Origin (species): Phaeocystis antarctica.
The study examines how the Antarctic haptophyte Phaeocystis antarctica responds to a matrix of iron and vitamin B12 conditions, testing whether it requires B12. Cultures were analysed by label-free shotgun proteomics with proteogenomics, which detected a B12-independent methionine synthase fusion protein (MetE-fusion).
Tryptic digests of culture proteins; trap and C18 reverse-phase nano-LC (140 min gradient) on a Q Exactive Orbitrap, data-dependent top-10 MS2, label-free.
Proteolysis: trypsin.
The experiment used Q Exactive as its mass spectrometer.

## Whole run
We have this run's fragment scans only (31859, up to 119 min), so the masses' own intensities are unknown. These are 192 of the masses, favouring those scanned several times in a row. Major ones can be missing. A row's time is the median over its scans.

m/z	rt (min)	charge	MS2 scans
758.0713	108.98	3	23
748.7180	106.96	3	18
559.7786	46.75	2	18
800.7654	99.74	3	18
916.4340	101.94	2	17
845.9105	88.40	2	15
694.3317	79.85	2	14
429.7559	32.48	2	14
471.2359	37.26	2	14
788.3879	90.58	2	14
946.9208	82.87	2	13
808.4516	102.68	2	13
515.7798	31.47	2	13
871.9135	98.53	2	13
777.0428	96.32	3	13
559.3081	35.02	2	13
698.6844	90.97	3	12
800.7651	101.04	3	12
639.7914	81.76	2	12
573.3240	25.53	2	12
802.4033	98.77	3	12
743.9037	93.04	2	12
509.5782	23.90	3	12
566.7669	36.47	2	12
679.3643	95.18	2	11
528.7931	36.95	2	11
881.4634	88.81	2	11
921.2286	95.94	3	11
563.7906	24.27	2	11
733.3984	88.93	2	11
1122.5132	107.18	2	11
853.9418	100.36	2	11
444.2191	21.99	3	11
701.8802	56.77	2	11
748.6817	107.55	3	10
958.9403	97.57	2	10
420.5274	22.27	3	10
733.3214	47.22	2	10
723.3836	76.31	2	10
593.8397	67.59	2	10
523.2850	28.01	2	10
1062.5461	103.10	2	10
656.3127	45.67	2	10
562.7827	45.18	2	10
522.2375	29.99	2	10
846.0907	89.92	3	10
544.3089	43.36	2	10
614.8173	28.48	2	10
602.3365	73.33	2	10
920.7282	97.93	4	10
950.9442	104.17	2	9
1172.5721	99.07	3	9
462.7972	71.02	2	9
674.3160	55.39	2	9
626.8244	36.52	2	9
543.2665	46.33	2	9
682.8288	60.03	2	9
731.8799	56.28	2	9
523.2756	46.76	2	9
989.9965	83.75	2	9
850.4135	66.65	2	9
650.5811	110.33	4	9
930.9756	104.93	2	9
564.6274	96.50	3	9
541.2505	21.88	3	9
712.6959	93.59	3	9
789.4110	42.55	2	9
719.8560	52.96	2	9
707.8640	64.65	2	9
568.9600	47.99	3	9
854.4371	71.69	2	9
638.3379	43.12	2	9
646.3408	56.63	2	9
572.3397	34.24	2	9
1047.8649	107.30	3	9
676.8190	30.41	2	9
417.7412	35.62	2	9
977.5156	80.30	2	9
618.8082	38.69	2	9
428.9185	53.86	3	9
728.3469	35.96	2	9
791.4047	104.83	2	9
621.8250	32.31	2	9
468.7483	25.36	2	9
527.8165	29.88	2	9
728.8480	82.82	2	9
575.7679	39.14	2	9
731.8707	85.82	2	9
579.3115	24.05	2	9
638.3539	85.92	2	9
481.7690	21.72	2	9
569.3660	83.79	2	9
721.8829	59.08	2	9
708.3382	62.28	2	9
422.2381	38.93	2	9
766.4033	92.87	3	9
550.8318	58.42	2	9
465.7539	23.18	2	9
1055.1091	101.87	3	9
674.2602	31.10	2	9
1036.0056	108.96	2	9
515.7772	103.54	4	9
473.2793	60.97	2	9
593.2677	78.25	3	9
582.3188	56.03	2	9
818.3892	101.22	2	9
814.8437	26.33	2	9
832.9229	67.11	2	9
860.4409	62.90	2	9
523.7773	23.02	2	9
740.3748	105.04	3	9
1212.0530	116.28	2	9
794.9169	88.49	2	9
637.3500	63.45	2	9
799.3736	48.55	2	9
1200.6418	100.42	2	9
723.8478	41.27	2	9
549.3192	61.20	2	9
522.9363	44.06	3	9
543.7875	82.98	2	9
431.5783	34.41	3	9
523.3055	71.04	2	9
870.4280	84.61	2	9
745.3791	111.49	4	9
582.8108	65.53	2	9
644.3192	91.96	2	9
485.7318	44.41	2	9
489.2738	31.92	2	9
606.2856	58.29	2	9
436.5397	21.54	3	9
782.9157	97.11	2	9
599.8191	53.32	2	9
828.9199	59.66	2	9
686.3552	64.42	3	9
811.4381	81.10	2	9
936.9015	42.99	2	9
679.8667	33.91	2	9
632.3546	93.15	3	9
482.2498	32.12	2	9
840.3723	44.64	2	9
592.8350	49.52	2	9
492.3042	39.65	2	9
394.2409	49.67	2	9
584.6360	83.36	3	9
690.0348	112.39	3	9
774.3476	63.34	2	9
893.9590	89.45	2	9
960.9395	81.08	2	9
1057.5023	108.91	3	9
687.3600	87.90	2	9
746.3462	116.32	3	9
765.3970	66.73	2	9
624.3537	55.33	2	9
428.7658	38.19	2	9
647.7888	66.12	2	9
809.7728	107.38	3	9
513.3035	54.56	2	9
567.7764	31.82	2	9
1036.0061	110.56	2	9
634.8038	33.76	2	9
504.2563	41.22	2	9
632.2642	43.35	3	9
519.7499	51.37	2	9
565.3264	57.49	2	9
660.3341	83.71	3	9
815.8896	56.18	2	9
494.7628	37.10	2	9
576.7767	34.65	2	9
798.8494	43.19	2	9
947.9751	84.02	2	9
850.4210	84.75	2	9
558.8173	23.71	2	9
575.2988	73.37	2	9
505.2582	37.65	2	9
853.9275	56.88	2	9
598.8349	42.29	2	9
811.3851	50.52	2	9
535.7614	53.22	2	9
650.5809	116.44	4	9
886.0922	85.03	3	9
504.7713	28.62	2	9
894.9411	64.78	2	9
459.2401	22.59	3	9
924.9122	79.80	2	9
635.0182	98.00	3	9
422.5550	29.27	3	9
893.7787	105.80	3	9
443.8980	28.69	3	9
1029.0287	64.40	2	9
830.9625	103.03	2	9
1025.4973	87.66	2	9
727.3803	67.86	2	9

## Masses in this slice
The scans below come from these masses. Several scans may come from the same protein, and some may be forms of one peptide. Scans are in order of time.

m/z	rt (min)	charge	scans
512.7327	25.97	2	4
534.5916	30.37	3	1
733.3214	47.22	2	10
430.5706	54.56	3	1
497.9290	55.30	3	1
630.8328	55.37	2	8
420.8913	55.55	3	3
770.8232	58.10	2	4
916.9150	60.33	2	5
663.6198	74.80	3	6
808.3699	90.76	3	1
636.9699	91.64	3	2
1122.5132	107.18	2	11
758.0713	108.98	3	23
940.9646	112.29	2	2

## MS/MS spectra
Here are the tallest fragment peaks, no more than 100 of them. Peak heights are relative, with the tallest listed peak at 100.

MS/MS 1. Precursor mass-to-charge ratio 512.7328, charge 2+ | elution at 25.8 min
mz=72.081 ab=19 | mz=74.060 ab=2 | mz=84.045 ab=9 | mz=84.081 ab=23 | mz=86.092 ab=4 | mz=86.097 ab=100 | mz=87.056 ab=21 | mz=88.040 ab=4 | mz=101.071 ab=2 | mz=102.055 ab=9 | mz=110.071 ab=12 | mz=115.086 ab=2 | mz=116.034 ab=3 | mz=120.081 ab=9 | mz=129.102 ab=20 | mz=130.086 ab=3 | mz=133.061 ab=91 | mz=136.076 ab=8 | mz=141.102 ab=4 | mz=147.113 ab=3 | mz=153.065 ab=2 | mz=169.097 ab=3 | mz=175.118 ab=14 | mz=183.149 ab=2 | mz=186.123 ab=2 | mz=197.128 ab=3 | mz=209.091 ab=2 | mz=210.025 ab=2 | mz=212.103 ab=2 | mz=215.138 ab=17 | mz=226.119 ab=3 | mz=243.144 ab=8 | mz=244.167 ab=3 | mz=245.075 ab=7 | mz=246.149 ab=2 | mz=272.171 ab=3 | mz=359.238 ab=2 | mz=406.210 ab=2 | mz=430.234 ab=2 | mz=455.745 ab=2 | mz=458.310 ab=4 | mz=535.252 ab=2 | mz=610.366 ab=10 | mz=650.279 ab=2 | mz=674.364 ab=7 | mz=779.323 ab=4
Best match: NKYEDEIN (confidence 98%)
From: Keratin, type II cytoskeletal 1 (KRT1, P04264, Homo sapiens) (or a close relative), a common contaminant
Fragment matches:
- 133.061: y1
- 246.149: y2
- 243.144: b2
- 406.210: b3
- 535.252: b4
- 650.279: b5
- 779.323: b6
- 116.034: y1-NH3
- 226.119: b2-NH3
- 87.056: a1
- 245.075: internal ED
- 84.045: imm(E-H2O)
- 84.081: imm(K-NH3)
- 86.097: imm(L/I)
- 88.040: imm(D)
- 102.055: imm(E)
- 136.076: imm(Y)

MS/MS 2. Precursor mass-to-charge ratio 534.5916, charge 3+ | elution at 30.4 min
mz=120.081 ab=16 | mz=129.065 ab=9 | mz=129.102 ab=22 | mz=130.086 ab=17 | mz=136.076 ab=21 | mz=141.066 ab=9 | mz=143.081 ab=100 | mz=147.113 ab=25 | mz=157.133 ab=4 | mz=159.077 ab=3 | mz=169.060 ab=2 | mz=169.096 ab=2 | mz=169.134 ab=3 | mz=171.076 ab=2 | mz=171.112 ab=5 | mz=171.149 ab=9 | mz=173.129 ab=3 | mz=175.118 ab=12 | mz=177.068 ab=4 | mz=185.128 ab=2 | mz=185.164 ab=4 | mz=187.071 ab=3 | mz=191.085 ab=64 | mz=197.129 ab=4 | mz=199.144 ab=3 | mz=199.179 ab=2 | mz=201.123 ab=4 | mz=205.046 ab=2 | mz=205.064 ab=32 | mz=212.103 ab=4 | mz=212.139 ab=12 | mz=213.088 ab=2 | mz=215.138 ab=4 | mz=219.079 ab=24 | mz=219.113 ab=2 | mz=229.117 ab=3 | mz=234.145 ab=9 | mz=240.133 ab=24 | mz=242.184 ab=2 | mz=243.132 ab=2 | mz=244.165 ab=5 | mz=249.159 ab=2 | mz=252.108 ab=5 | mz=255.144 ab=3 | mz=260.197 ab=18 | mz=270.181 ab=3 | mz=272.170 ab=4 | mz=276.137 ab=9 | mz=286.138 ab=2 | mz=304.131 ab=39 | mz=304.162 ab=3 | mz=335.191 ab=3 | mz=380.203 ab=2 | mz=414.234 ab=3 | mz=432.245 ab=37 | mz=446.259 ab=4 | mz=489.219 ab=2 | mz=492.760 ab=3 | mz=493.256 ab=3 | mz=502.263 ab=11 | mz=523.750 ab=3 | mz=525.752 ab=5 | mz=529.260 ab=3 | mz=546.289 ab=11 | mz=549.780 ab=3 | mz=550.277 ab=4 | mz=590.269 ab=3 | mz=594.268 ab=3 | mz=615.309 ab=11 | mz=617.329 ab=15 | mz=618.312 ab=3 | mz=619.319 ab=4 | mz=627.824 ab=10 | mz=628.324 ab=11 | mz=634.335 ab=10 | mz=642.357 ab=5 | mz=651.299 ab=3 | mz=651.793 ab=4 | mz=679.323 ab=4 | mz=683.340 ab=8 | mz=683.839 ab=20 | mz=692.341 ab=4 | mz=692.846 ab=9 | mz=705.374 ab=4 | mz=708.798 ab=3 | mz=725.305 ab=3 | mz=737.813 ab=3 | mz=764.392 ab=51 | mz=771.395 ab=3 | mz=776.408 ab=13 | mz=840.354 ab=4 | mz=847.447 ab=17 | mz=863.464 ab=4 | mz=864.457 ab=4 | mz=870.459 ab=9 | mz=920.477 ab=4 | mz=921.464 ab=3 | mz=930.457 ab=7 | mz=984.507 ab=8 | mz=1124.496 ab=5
Best match: SMEGVNHAAATSGEIK (confidence 99%)
From: Ribulose bisphosphate carboxylase large chain (rbcL, G9FID8)
Fragment matches:
- 147.113: y1
- 260.197: y2
- 446.259: y4
- 634.335: y6
- 705.374: y7
- 776.408: y8
- 847.447: y9
- 984.507: y10
- 492.760: y10 2+
- 549.780: y11 2+
- 627.824: y13 2+
- 692.341: y14 2+
- 219.079: b2
- 129.102: y1-H2O
- 130.086: y1-NH3
- 242.184: y2-H2O
- 619.319: y13-NH3 2+
- 683.340: y14-H2O 2+
- 683.839: y14-NH3 2+
- 191.085: a2
- 286.138: internal EGV
- 550.277: y11 2+ isotope
- 628.324: y13 2+ isotope

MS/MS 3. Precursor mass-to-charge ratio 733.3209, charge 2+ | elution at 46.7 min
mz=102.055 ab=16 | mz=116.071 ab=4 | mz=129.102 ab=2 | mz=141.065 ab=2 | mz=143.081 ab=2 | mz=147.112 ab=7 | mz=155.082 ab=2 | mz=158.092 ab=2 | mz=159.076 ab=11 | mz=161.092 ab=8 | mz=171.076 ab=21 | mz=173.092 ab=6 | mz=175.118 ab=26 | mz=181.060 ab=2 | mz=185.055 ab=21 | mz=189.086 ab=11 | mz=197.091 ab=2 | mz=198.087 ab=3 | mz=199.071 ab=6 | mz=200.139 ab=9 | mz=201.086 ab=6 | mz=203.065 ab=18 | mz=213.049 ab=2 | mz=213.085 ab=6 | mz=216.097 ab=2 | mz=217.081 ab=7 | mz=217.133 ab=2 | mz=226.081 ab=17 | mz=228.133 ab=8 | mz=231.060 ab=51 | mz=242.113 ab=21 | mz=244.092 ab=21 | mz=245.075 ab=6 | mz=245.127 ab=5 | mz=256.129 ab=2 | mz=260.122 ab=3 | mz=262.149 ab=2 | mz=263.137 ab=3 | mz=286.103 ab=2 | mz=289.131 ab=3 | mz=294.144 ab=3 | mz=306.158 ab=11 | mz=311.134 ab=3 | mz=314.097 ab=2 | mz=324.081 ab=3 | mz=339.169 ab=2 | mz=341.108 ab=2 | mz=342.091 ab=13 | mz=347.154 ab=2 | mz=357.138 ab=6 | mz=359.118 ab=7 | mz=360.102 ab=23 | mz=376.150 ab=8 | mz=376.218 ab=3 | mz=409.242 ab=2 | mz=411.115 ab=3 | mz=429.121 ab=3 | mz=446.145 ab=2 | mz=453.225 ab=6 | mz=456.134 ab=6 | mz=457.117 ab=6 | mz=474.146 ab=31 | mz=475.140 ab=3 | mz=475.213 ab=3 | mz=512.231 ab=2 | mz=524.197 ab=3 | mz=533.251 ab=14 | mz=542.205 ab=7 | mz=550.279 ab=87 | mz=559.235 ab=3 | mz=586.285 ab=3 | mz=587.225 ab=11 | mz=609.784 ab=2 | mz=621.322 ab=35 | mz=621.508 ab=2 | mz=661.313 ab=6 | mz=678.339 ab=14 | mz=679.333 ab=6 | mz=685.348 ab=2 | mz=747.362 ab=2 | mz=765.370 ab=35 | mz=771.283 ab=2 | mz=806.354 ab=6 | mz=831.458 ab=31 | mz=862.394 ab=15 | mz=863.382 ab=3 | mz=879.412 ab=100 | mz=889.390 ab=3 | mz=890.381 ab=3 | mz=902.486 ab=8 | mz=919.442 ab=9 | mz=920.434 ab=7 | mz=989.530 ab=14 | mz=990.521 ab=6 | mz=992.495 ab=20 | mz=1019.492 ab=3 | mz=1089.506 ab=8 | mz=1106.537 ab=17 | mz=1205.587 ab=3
Best match: DDENINSQPFMR (confidence 99%)
From: Ribulose bisphosphate carboxylase large chain (rbcL, G9FID8)
Fragment matches:
- 175.118: y1
- 306.158: y2
- 453.225: y3
- 550.279: y4
- 678.339: y5
- 765.370: y6
- 879.412: y7
- 992.495: y8
- 1106.537: y9
- 231.060: b2
- 360.102: b3
- 474.146: b4
- 587.225: b5
- 158.092: y1-NH3
- 289.131: y2-NH3
- 533.251: y4-NH3
- 661.313: y5-NH3
- 747.362: y6-H2O
- 1089.506: y9-NH3
- 609.784: y10-NH3 2+
- 213.049: b2-H2O
- 342.091: b3-H2O
- 456.134: b4-H2O
- 457.117: b4-NH3
- 771.283: b7-NH3
- 203.065: a2
- 559.235: a5
- 198.087: internal SQ-H2O
- 200.139: internal NI-CO
- 216.097: internal SQ
- 217.081: internal DE-CO
- 217.133: internal PF-CO
- 226.081: internal EN-H2O
- 228.133: internal NI
- 244.092: internal EN
- 245.075: internal DE
- 245.127: internal PF
- 341.108: internal DEN-H2O
- 359.118: internal DEN
- 102.055: imm(E)

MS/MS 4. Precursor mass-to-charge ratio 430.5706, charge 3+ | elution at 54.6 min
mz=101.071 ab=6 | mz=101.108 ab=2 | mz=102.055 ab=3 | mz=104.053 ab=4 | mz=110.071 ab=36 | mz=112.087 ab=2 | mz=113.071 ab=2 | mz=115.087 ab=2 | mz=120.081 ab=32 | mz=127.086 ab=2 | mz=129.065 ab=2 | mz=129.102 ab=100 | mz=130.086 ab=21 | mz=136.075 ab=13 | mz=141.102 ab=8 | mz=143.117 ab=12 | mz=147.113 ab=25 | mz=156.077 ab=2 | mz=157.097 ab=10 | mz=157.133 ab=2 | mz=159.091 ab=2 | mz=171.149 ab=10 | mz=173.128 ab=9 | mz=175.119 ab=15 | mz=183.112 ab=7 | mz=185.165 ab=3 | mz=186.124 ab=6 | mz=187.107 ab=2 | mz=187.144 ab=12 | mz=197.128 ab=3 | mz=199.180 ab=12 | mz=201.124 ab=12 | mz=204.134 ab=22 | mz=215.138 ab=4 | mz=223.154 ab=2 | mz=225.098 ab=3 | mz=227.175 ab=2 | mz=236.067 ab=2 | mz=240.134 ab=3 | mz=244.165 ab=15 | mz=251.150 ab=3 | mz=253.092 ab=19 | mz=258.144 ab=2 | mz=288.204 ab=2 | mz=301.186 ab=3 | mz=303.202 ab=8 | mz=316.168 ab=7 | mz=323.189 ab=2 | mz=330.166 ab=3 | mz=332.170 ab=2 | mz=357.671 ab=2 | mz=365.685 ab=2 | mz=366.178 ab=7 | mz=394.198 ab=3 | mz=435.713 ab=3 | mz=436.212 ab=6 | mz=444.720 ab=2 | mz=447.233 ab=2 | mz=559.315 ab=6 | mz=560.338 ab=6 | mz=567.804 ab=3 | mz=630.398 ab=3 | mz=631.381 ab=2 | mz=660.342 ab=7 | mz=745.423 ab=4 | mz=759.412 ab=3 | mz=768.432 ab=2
Best match: GVDHIHAGTVVGK (confidence 99%)
From: Ribulose bisphosphate carboxylase large chain (rbcL, G9FID8)
Fragment matches:
- 147.113: y1
- 204.134: y2
- 303.202: y3
- 560.338: y6
- 631.381: y7
- 768.432: y8
- 157.097: b2
- 330.166: b6 2+
- 365.685: b7 2+
- 394.198: b8 2+
- 444.720: b9 2+
- 130.086: y1-NH3
- 186.124: y2-H2O
- 187.107: y2-NH3
- 435.713: b9-H2O 2+
- 129.102: a2
- 101.071: internal AG-CO
- 129.065: internal AG
- 173.128: internal TV-CO
- 183.112: internal TV-H2O
- 201.124: internal TV
- 223.154: internal HI-CO
- 225.098: internal DH-CO
- 240.134: internal GTV-H2O
- 251.150: internal HI
- 253.092: internal DH
- 258.144: internal GTV
- 366.178: internal DHI
- 101.108: imm(K)
- 110.071: imm(H)

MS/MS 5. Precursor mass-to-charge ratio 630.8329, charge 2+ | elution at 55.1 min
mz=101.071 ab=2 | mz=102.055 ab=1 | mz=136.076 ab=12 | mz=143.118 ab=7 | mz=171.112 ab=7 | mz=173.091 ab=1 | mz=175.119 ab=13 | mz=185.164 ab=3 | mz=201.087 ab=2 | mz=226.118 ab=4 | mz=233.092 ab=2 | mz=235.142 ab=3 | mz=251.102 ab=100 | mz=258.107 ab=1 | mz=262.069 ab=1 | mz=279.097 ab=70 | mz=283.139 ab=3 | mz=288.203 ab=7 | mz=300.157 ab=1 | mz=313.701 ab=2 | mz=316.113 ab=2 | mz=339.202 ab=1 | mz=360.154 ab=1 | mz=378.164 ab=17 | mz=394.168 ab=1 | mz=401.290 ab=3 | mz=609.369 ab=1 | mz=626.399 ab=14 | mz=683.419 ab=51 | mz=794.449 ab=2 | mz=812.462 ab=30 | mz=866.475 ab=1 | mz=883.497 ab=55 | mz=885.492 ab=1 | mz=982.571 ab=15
Best match: DYVAEGPQILR (confidence 99%)
From: Ribulose bisphosphate carboxylase large chain (rbcL, G9FID8)
Fragment matches:
- 175.119: y1
- 288.203: y2
- 401.290: y3
- 626.399: y5
- 313.701: y5 2+
- 683.419: y6
- 812.462: y7
- 883.497: y8
- 982.571: y9
- 279.097: b2
- 378.164: b3
- 609.369: y5-NH3
- 794.449: y7-H2O
- 866.475: y8-NH3
- 360.154: b3-H2O
- 251.102: a2
- 143.118: internal VA-CO
- 171.112: internal VA
- 173.091: internal AE-CO
- 201.087: internal AE
- 226.118: internal PQ
- 258.107: internal AEG
- 283.139: internal GPQ
- 300.157: internal VAE
- 339.202: internal PQI
- 101.071: imm(Q)
- 102.055: imm(E)
- 136.076: imm(Y)

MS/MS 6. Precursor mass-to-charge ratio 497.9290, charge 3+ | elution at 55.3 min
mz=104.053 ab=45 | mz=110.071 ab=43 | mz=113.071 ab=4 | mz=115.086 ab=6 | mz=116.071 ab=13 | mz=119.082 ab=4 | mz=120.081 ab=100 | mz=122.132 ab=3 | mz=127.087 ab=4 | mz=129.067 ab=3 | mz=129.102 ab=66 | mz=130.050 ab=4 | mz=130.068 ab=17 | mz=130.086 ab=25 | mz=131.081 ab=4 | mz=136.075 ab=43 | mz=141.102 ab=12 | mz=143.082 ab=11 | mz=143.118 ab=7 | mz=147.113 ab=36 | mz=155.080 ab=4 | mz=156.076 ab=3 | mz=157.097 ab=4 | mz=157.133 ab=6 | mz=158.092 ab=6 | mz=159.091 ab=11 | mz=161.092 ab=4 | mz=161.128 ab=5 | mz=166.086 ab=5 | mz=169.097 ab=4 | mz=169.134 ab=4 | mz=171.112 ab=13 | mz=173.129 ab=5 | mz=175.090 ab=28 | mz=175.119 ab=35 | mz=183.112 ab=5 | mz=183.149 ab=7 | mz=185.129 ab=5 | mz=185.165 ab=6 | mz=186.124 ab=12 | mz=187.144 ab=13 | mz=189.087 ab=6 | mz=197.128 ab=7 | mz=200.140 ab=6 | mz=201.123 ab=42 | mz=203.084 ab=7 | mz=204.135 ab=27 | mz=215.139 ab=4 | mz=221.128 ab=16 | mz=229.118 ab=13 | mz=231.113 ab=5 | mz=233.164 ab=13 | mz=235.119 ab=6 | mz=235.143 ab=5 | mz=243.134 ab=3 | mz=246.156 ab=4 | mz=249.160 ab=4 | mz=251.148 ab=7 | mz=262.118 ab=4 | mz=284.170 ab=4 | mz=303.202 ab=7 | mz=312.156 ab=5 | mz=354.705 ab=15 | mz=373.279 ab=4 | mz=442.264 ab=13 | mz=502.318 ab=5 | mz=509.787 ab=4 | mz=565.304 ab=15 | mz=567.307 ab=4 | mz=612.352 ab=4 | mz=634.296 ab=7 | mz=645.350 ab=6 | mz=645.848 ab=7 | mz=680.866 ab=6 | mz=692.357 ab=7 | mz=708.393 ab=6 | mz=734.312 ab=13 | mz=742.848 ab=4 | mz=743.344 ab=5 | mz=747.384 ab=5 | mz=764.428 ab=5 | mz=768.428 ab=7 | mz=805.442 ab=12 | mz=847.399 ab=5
Compared with scan 4, the neutral mass is about 202.08 Da heavier. The peaks in common include that scan's y1, y2, y3 and y8.
Best match: MAGVDHIHAGTVVGK (confidence 99%)
From: Ribulose bisphosphate carboxylase large chain (rbcL, G9FID8)
Fragment matches:
- 147.113: y1
- 204.135: y2
- 303.202: y3
- 768.428: y8
- 509.787: y10 2+
- 567.307: y11 2+
- 645.350: y13 2+
- 680.866: y14 2+
- 203.084: b2
- 129.102: y1-H2O
- 130.086: y1-NH3
- 186.124: y2-H2O
- 175.090: a2
- 104.053: imm(M)
- 110.071: imm(H)
- 645.848: y13 2+ isotope

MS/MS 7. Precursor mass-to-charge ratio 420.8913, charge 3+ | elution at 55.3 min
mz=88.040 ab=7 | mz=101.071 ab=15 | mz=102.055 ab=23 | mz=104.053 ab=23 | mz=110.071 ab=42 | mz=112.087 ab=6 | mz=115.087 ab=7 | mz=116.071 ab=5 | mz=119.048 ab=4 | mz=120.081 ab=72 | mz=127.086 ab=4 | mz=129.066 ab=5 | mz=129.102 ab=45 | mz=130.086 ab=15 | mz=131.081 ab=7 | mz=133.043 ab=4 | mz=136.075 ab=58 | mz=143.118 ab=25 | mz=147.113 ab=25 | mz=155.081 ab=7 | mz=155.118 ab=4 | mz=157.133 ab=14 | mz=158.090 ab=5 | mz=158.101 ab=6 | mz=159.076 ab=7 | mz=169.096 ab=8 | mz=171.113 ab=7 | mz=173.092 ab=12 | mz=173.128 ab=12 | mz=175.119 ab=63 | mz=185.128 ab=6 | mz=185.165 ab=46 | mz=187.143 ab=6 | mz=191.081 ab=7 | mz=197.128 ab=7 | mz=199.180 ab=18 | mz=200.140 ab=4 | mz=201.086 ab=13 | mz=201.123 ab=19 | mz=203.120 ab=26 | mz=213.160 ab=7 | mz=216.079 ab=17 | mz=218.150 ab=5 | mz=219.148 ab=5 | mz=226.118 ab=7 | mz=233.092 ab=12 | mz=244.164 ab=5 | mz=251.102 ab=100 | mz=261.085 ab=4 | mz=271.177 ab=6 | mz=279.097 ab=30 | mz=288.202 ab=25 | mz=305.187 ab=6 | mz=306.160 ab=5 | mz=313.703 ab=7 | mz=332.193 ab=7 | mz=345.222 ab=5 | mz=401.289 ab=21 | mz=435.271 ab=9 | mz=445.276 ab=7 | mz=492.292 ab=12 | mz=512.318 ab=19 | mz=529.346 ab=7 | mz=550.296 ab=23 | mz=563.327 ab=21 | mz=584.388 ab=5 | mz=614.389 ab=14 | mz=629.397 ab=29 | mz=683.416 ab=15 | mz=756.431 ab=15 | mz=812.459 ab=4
The same neutral mass as scan 5, at another charge and at about the same time. Recurring here: that scan's b2, y1, y2, y3, y5 2+, y6 and y7.
Best match: DYVAEGPQILR (confidence 99%)
From: Ribulose bisphosphate carboxylase large chain (rbcL, G9FID8)
Fragment matches:
- 175.119: y1
- 288.202: y2
- 401.289: y3
- 529.346: y4
- 313.703: y5 2+
- 683.416: y6
- 812.459: y7
- 279.097: b2
- 158.090: y1-NH3
- 271.177: y2-NH3
- 512.318: y4-NH3
- 305.187: y5-NH3 2+
- 261.085: b2-H2O
- 88.040: a1
- 251.102: a2
- 101.071: imm(Q)
- 102.055: imm(E)
- 112.087: imm(R-NH3)
- 136.075: imm(Y)

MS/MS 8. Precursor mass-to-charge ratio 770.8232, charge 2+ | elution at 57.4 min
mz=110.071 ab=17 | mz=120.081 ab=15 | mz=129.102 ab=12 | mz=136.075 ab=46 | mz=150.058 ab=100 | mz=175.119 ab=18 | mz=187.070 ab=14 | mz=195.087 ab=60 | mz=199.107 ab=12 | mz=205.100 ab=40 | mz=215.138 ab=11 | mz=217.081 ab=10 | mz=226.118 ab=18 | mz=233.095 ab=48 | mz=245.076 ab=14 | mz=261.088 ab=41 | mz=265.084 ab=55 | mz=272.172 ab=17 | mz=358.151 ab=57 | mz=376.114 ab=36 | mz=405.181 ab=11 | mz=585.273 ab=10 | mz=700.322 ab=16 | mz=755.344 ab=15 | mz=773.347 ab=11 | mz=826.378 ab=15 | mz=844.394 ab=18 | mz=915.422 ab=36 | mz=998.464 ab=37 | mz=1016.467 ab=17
Best match: GHYLNSTAATMEDM (confidence 99%)
From: Ribulose bisphosphate carboxylase large chain (rbcL, G9FID8)
Fragment matches:
- 150.058: y1
- 265.084: y2
- 195.087: b2
- 358.151: b3
- 585.273: b5
- 773.347: b7
- 844.394: b8
- 915.422: b9
- 1016.467: b10
- 376.114: y3-H2O
- 755.344: b7-H2O
- 826.378: b8-H2O
- 998.464: b10-H2O
- 205.100: internal TM-CO
- 217.081: internal ED-CO
- 233.095: internal TM
- 245.076: internal ED
- 261.088: internal ME
- 110.071: imm(H)
- 136.075: imm(Y)

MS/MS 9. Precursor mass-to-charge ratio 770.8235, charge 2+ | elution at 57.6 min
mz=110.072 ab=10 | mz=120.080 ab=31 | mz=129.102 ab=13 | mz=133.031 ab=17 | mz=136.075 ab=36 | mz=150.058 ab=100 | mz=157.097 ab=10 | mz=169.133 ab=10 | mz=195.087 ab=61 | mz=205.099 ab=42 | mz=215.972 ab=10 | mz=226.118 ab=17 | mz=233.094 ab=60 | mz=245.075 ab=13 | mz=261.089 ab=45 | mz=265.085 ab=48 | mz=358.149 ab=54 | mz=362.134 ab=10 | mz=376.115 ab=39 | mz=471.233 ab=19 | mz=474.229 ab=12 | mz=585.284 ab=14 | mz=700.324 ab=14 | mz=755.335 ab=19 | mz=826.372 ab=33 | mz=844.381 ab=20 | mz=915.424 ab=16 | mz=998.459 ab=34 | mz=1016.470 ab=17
The same precursor as scan 8 and at about the same time. The peaks in common include that scan's b2, b3, b5, b8, b9, b10, y1 and y2.
Best match: GHYLNSTAATMEDM (confidence 99%)
From: Ribulose bisphosphate carboxylase large chain (rbcL, G9FID8)
Fragment matches:
- 150.058: y1
- 265.085: y2
- 195.087: b2
- 358.149: b3
- 471.233: b4
- 585.284: b5
- 844.381: b8
- 915.424: b9
- 1016.470: b10
- 376.115: y3-H2O
- 755.335: b7-H2O
- 826.372: b8-H2O
- 998.459: b10-H2O
- 205.099: internal TM-CO
- 233.094: internal TM
- 245.075: internal ED
- 261.089: internal ME
- 362.134: internal TME
- 110.072: imm(H)
- 136.075: imm(Y)

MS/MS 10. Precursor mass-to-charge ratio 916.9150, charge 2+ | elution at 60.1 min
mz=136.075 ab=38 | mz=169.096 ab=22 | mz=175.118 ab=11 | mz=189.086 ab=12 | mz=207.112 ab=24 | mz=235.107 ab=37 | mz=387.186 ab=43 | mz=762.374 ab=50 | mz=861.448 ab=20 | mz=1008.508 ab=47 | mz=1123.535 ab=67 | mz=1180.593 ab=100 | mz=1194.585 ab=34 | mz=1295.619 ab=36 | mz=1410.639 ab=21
Best match: YASTDTADFVETATANR (confidence 99%)
From: Ribulose bisphosphate carboxylase large chain (rbcL, G9FID8)
Fragment matches:
- 175.118: y1
- 762.374: y7
- 861.448: y8
- 1008.508: y9
- 1123.535: y10
- 1194.585: y11
- 1295.619: y12
- 1410.639: y13
- 235.107: b2
- 207.112: a2
- 189.086: internal ST
- 136.075: imm(Y)

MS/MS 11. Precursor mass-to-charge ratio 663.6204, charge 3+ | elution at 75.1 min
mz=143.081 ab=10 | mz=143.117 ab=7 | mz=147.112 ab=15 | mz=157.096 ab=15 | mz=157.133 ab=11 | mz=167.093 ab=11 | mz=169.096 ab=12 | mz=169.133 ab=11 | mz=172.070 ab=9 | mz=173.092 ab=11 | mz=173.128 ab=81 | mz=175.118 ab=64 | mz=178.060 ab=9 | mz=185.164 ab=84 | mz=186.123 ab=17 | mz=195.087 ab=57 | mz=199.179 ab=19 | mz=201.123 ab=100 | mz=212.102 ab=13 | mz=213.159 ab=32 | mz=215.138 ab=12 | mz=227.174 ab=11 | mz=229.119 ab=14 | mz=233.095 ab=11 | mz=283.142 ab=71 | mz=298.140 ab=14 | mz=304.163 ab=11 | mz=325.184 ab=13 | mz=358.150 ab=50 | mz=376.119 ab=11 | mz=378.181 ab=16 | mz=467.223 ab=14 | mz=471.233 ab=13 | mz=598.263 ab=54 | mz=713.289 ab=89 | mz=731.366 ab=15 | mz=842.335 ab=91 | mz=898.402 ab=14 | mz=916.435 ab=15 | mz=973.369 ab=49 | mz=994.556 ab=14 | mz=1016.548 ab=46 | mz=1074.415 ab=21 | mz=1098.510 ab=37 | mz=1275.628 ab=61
Relative to scan 9, the neutral mass is about 448.21 Da heavier. Shared peaks include that scan's b2, b3 and b4. Moved by the same mass: that scan's y1 to 598.263 (y4 here), y2 to 713.289 (y5 here).
Best match: GHYLNSTAATMEDMYER (confidence 99%)
From: Ribulose bisphosphate carboxylase large chain (rbcL, G9FID8)
Fragment matches:
- 175.118: y1
- 304.163: y2
- 467.223: y3
- 598.263: y4
- 713.289: y5
- 842.335: y6
- 973.369: y7
- 1074.415: y8
- 195.087: b2
- 358.150: b3
- 471.233: b4
- 898.402: b9-NH3
- 167.093: a2
- 143.081: internal AA
- 173.092: internal TA
- 233.095: internal TM
- 376.119: internal MED

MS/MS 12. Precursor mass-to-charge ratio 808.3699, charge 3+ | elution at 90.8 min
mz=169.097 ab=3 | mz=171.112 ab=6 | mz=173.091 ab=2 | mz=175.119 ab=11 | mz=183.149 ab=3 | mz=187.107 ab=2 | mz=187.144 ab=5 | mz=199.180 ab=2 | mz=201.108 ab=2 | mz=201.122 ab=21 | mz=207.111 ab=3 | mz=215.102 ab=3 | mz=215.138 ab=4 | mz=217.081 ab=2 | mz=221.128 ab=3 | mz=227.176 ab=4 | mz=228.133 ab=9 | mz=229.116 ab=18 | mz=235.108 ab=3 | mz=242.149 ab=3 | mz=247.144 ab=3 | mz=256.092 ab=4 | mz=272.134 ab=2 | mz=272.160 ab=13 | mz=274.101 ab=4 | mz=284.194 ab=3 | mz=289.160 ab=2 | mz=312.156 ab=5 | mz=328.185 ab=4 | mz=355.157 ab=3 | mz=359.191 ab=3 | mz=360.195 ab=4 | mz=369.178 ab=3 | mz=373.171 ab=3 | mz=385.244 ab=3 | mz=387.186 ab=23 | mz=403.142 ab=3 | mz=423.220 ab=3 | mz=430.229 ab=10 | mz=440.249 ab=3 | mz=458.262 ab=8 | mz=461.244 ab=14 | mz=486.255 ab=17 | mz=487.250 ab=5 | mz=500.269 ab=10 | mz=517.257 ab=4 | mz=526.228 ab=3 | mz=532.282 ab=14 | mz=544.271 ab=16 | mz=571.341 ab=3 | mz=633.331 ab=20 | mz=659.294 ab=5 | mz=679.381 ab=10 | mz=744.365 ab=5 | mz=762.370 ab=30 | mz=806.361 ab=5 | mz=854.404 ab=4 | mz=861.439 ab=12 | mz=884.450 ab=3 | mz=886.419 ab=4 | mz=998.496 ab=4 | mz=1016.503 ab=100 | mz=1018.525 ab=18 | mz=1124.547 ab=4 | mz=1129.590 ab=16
Compared with scan 10, the neutral mass is about 590.27 Da heavier. The peaks in common include that scan's y1, y7 and y8.
Best match: DITFNYASTDTADFVETATANR (confidence 90%)
From: Ribulose bisphosphate carboxylase large chain (rbcL, G9FID8)
Fragment matches:
- 175.119: y1
- 289.160: y2
- 360.195: y3
- 461.244: y4
- 532.282: y5
- 633.331: y6
- 762.370: y7
- 861.439: y8
- 229.116: b2
- 272.134: y2-NH3
- 744.365: y7-H2O
- 373.171: y7-NH3 2+
- 312.156: b3-H2O
- 201.122: a2
- 403.142: internal DTAD
- 526.228: internal TFNY

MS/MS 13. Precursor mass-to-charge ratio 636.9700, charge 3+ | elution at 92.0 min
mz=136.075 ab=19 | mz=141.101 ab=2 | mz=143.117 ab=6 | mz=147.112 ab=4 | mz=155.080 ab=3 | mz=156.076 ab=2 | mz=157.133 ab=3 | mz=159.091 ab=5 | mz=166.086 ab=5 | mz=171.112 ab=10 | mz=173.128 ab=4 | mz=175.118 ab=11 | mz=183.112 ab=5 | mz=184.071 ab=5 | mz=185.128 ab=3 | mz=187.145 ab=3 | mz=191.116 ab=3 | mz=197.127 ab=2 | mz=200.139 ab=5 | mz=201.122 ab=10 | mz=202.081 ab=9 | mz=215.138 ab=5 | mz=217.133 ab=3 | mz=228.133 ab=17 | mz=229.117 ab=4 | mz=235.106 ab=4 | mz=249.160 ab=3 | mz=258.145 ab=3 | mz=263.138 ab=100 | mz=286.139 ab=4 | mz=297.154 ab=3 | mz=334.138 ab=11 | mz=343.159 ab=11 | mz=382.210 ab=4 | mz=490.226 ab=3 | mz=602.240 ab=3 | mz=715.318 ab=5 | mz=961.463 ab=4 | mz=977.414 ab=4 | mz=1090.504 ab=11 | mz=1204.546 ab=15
Best match: GGLDFLKDDENINSQPF (confidence 99%)
From: Ribulose bisphosphate carboxylase large chain (rbcL, G9FID8)
Fragment matches:
- 166.086: y1
- 263.138: y2
- 228.133: b3
- 343.159: b4
- 490.226: b5
- 961.463: b9
- 1090.504: b10
- 1204.546: b11
- 200.139: a3
- 143.117: internal GL-CO
- 171.112: internal GL
- 184.071: internal NS-H2O
- 201.122: internal LD-CO
- 202.081: internal NS
- 229.117: internal LD
- 286.139: internal GLD

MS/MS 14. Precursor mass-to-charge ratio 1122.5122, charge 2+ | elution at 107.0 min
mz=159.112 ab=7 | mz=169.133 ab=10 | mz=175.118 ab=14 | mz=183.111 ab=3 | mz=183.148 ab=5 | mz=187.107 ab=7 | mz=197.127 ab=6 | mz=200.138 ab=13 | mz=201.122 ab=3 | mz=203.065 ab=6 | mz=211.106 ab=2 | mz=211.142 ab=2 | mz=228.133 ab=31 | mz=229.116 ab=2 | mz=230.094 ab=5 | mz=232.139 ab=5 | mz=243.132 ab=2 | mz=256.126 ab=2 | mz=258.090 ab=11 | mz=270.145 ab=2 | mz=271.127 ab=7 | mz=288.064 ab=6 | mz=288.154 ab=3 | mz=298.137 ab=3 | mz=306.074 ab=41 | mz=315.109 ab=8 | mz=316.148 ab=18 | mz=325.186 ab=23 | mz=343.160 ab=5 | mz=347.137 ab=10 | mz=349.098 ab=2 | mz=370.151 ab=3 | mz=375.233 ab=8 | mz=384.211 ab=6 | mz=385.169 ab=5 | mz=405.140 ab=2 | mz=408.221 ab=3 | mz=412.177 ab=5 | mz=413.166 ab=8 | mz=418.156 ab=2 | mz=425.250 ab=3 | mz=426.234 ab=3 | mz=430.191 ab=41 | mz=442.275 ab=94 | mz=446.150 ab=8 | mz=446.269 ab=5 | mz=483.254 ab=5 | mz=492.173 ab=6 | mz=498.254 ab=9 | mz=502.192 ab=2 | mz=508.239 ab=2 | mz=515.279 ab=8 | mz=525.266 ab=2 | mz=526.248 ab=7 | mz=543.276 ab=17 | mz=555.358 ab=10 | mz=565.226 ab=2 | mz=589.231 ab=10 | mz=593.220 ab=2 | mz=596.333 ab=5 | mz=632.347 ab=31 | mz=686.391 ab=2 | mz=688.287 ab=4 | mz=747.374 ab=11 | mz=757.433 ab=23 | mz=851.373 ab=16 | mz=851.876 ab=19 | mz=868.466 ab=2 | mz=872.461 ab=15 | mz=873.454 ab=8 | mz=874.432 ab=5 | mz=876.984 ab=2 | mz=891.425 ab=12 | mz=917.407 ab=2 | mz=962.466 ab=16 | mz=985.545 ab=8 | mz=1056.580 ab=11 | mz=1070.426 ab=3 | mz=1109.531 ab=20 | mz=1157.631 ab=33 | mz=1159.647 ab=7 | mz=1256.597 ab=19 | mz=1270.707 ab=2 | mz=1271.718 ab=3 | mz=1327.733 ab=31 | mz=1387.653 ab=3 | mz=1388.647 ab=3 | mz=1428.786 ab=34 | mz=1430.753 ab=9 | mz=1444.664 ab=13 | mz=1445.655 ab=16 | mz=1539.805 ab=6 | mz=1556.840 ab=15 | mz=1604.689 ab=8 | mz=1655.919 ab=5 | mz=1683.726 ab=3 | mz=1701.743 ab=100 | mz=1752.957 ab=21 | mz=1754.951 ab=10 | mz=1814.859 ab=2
Best match: SDINLPC(+57.02)GMFFAQDW(+15.99)ASLR (confidence 98%)
From: Ribulose bisphosphate carboxylase large chain (rbcL, G9FID8)
Fragment matches:
- 175.118: y1
- 375.233: y3
- 446.269: y4
- 891.425: y7
- 962.466: y8
- 1109.531: y9
- 1256.597: y10
- 1444.664: y12
- 1604.689: y13
- 1701.743: y14
- 851.373: y14 2+
- 203.065: b2
- 316.148: b3
- 430.191: b4
- 543.276: b5
- 1683.726: y14-H2O
- 298.137: b3-H2O
- 412.177: b4-H2O
- 413.166: b4-NH3
- 525.266: b5-H2O
- 526.248: b5-NH3
- 288.154: a3
- 515.279: a5
- 315.109: internal PC(+57.02)G
- 325.186: internal NLP
- 343.160: internal DIN
- 349.098: internal C(+57.02)GM
- 446.150: internal PC(+57.02)GM
- 593.220: internal PC(+57.02)GMF
- 851.876: y14 2+ isotope
- 1445.655: y12 isotope

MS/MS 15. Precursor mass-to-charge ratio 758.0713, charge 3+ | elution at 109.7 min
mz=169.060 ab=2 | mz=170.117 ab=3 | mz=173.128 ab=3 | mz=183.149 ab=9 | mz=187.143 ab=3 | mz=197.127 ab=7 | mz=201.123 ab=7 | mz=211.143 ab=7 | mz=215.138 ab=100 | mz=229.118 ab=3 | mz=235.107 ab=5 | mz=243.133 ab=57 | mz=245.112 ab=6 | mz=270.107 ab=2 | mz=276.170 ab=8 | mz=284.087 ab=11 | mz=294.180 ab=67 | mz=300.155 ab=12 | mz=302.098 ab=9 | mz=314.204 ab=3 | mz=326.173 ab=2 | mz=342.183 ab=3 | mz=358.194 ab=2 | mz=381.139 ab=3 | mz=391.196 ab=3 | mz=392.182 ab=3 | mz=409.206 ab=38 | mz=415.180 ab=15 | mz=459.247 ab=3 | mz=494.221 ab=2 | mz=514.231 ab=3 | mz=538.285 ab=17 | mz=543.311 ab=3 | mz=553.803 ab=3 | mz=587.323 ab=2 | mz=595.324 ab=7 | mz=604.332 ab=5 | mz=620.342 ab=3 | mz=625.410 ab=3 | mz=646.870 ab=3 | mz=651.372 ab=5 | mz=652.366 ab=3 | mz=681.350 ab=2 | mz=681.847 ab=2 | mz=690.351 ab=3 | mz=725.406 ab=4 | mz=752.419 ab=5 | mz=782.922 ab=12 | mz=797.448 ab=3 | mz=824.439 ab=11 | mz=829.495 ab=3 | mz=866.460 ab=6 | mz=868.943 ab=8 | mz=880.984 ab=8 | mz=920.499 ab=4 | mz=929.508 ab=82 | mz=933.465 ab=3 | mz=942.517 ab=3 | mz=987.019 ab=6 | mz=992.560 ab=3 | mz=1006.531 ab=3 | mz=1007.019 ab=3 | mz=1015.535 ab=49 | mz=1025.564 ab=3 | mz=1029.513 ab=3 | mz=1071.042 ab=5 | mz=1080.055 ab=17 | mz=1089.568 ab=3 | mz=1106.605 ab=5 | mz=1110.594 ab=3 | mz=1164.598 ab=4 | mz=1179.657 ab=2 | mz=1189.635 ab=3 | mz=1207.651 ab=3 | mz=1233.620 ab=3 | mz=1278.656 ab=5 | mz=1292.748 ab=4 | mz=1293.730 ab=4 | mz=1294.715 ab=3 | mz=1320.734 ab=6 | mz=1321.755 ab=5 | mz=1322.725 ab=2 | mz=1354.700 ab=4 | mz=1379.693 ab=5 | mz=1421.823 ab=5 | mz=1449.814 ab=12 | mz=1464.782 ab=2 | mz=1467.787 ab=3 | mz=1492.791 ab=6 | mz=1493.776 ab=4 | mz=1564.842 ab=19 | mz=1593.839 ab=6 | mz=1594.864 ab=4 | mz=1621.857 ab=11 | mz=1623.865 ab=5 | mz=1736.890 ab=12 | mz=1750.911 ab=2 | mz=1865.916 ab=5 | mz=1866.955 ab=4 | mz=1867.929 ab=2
Best match: LEGDPLM(+15.99)IK(+42.05)GFYNTLLDFK (confidence 75%); anything else (confidence 25%)
From: Ribulose bisphosphate carboxylase large chain (rbcL, G9FID8), if the peptide is right
Fragment matches:
- 294.180: y2
- 409.206: y3
- 824.439: y13 2+
- 880.984: y14 2+
- 929.508: y15 2+
- 987.019: y16 2+
- 1015.535: y17 2+
- 1080.055: y18 2+
- 243.133: b2
- 300.155: b3
- 415.180: b4
- 1750.911: b15
- 276.170: y2-H2O
- 391.196: y3-H2O
- 392.182: y3-NH3
- 920.499: y15-H2O 2+
- 1006.531: y17-H2O 2+
- 1007.019: y17-NH3 2+
- 1071.042: y18-H2O 2+
- 494.221: b5-H2O
- 215.138: a2
- 183.149: internal PL-CO
- 201.123: internal LD-CO
- 211.143: internal PL
- 229.118: internal LD
- 270.107: internal GDP
- 284.087: internal EGD-H2O
- 302.098: internal EGD

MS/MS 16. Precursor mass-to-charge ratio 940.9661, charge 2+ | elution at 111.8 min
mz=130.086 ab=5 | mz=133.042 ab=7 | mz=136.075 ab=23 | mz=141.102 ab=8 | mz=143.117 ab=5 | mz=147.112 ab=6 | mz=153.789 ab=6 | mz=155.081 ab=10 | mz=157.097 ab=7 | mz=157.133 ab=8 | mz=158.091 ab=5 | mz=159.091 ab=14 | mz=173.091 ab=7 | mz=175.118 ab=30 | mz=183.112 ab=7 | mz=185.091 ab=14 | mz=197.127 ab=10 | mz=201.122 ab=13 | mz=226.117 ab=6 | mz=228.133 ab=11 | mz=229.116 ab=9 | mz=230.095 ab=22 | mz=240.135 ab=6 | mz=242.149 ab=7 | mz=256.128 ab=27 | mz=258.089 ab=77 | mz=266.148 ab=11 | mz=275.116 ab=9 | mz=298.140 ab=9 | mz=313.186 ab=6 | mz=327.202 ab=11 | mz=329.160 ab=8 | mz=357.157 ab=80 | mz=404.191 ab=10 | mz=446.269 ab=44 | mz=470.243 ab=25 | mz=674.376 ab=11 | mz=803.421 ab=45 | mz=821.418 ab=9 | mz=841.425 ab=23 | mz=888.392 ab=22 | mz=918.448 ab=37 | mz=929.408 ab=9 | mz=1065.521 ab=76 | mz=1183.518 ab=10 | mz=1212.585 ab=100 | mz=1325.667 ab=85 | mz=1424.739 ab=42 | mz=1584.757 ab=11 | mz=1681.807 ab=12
Best match: GAAPC(+57.02)VLFFDELDSIAR (confidence 99%)
From: AAA+ ATPase domain-containing protein (PANT1444_LOCUS8165, A0A7S0EFU5)
Fragment matches:
- 175.118: y1
- 446.269: y4
- 674.376: y6
- 803.421: y7
- 918.448: y8
- 1065.521: y9
- 1212.585: y10
- 1325.667: y11
- 1424.739: y12
- 1584.757: y13
- 1681.807: y14
- 841.425: y14 2+
- 158.091: y1-NH3
- 183.112: internal SI-H2O
- 201.122: internal SI
- 229.116: internal LD
- 230.095: internal PC(+57.02)-CO
- 240.135: internal AAP
- 258.089: internal PC(+57.02)
- 357.157: internal PC(+57.02)V
- 470.243: internal PC(+57.02)VL
- 133.042: imm(C(cam))

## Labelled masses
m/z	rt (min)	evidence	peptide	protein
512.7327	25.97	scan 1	NKYEDEIN	KRT1 of Homo sapiens (or a close relative), a contaminant
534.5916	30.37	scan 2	SMEGVNHAAATSGEIK	rbcL
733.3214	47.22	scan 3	DDENINSQPFMR	rbcL
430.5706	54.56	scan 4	GVDHIHAGTVVGK	rbcL
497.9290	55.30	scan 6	MAGVDHIHAGTVVGK	rbcL
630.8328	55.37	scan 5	DYVAEGPQILR	rbcL
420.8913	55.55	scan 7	DYVAEGPQILR	rbcL
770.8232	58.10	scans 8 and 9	GHYLNSTAATMEDM	rbcL
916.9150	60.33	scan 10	YASTDTADFVETATANR	rbcL
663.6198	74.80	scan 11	GHYLNSTAATMEDMYER	rbcL
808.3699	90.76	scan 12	DITFNYASTDTADFVETATANR	rbcL
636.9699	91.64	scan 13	GGLDFLKDDENINSQPF	rbcL
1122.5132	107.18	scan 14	SDINLPC(+57.02)GMFFAQDW(+15.99)ASLR	rbcL
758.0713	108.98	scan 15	LEGDPLM(+15.99)IK(+42.05)GFYNTLLDFK (uncertain)	rbcL, if the peptide is right
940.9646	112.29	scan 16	GAAPC(+57.02)VLFFDELDSIAR	AAA+ ATPase domain-containing protein (A0A7S0EFU5)

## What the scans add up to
- Scans 2, 3, 4, 5, 6, 7, 8, 9, 10, 11, 12, 13 and 14: 11 peptides of Ribulose bisphosphate carboxylase large chain (rbcL, G9FID8). These scans cover residues 199-217, 225-257, 323-337, 357-375, 439-449 and 467-488 of its 488 residues. Scan 15 may belong here too.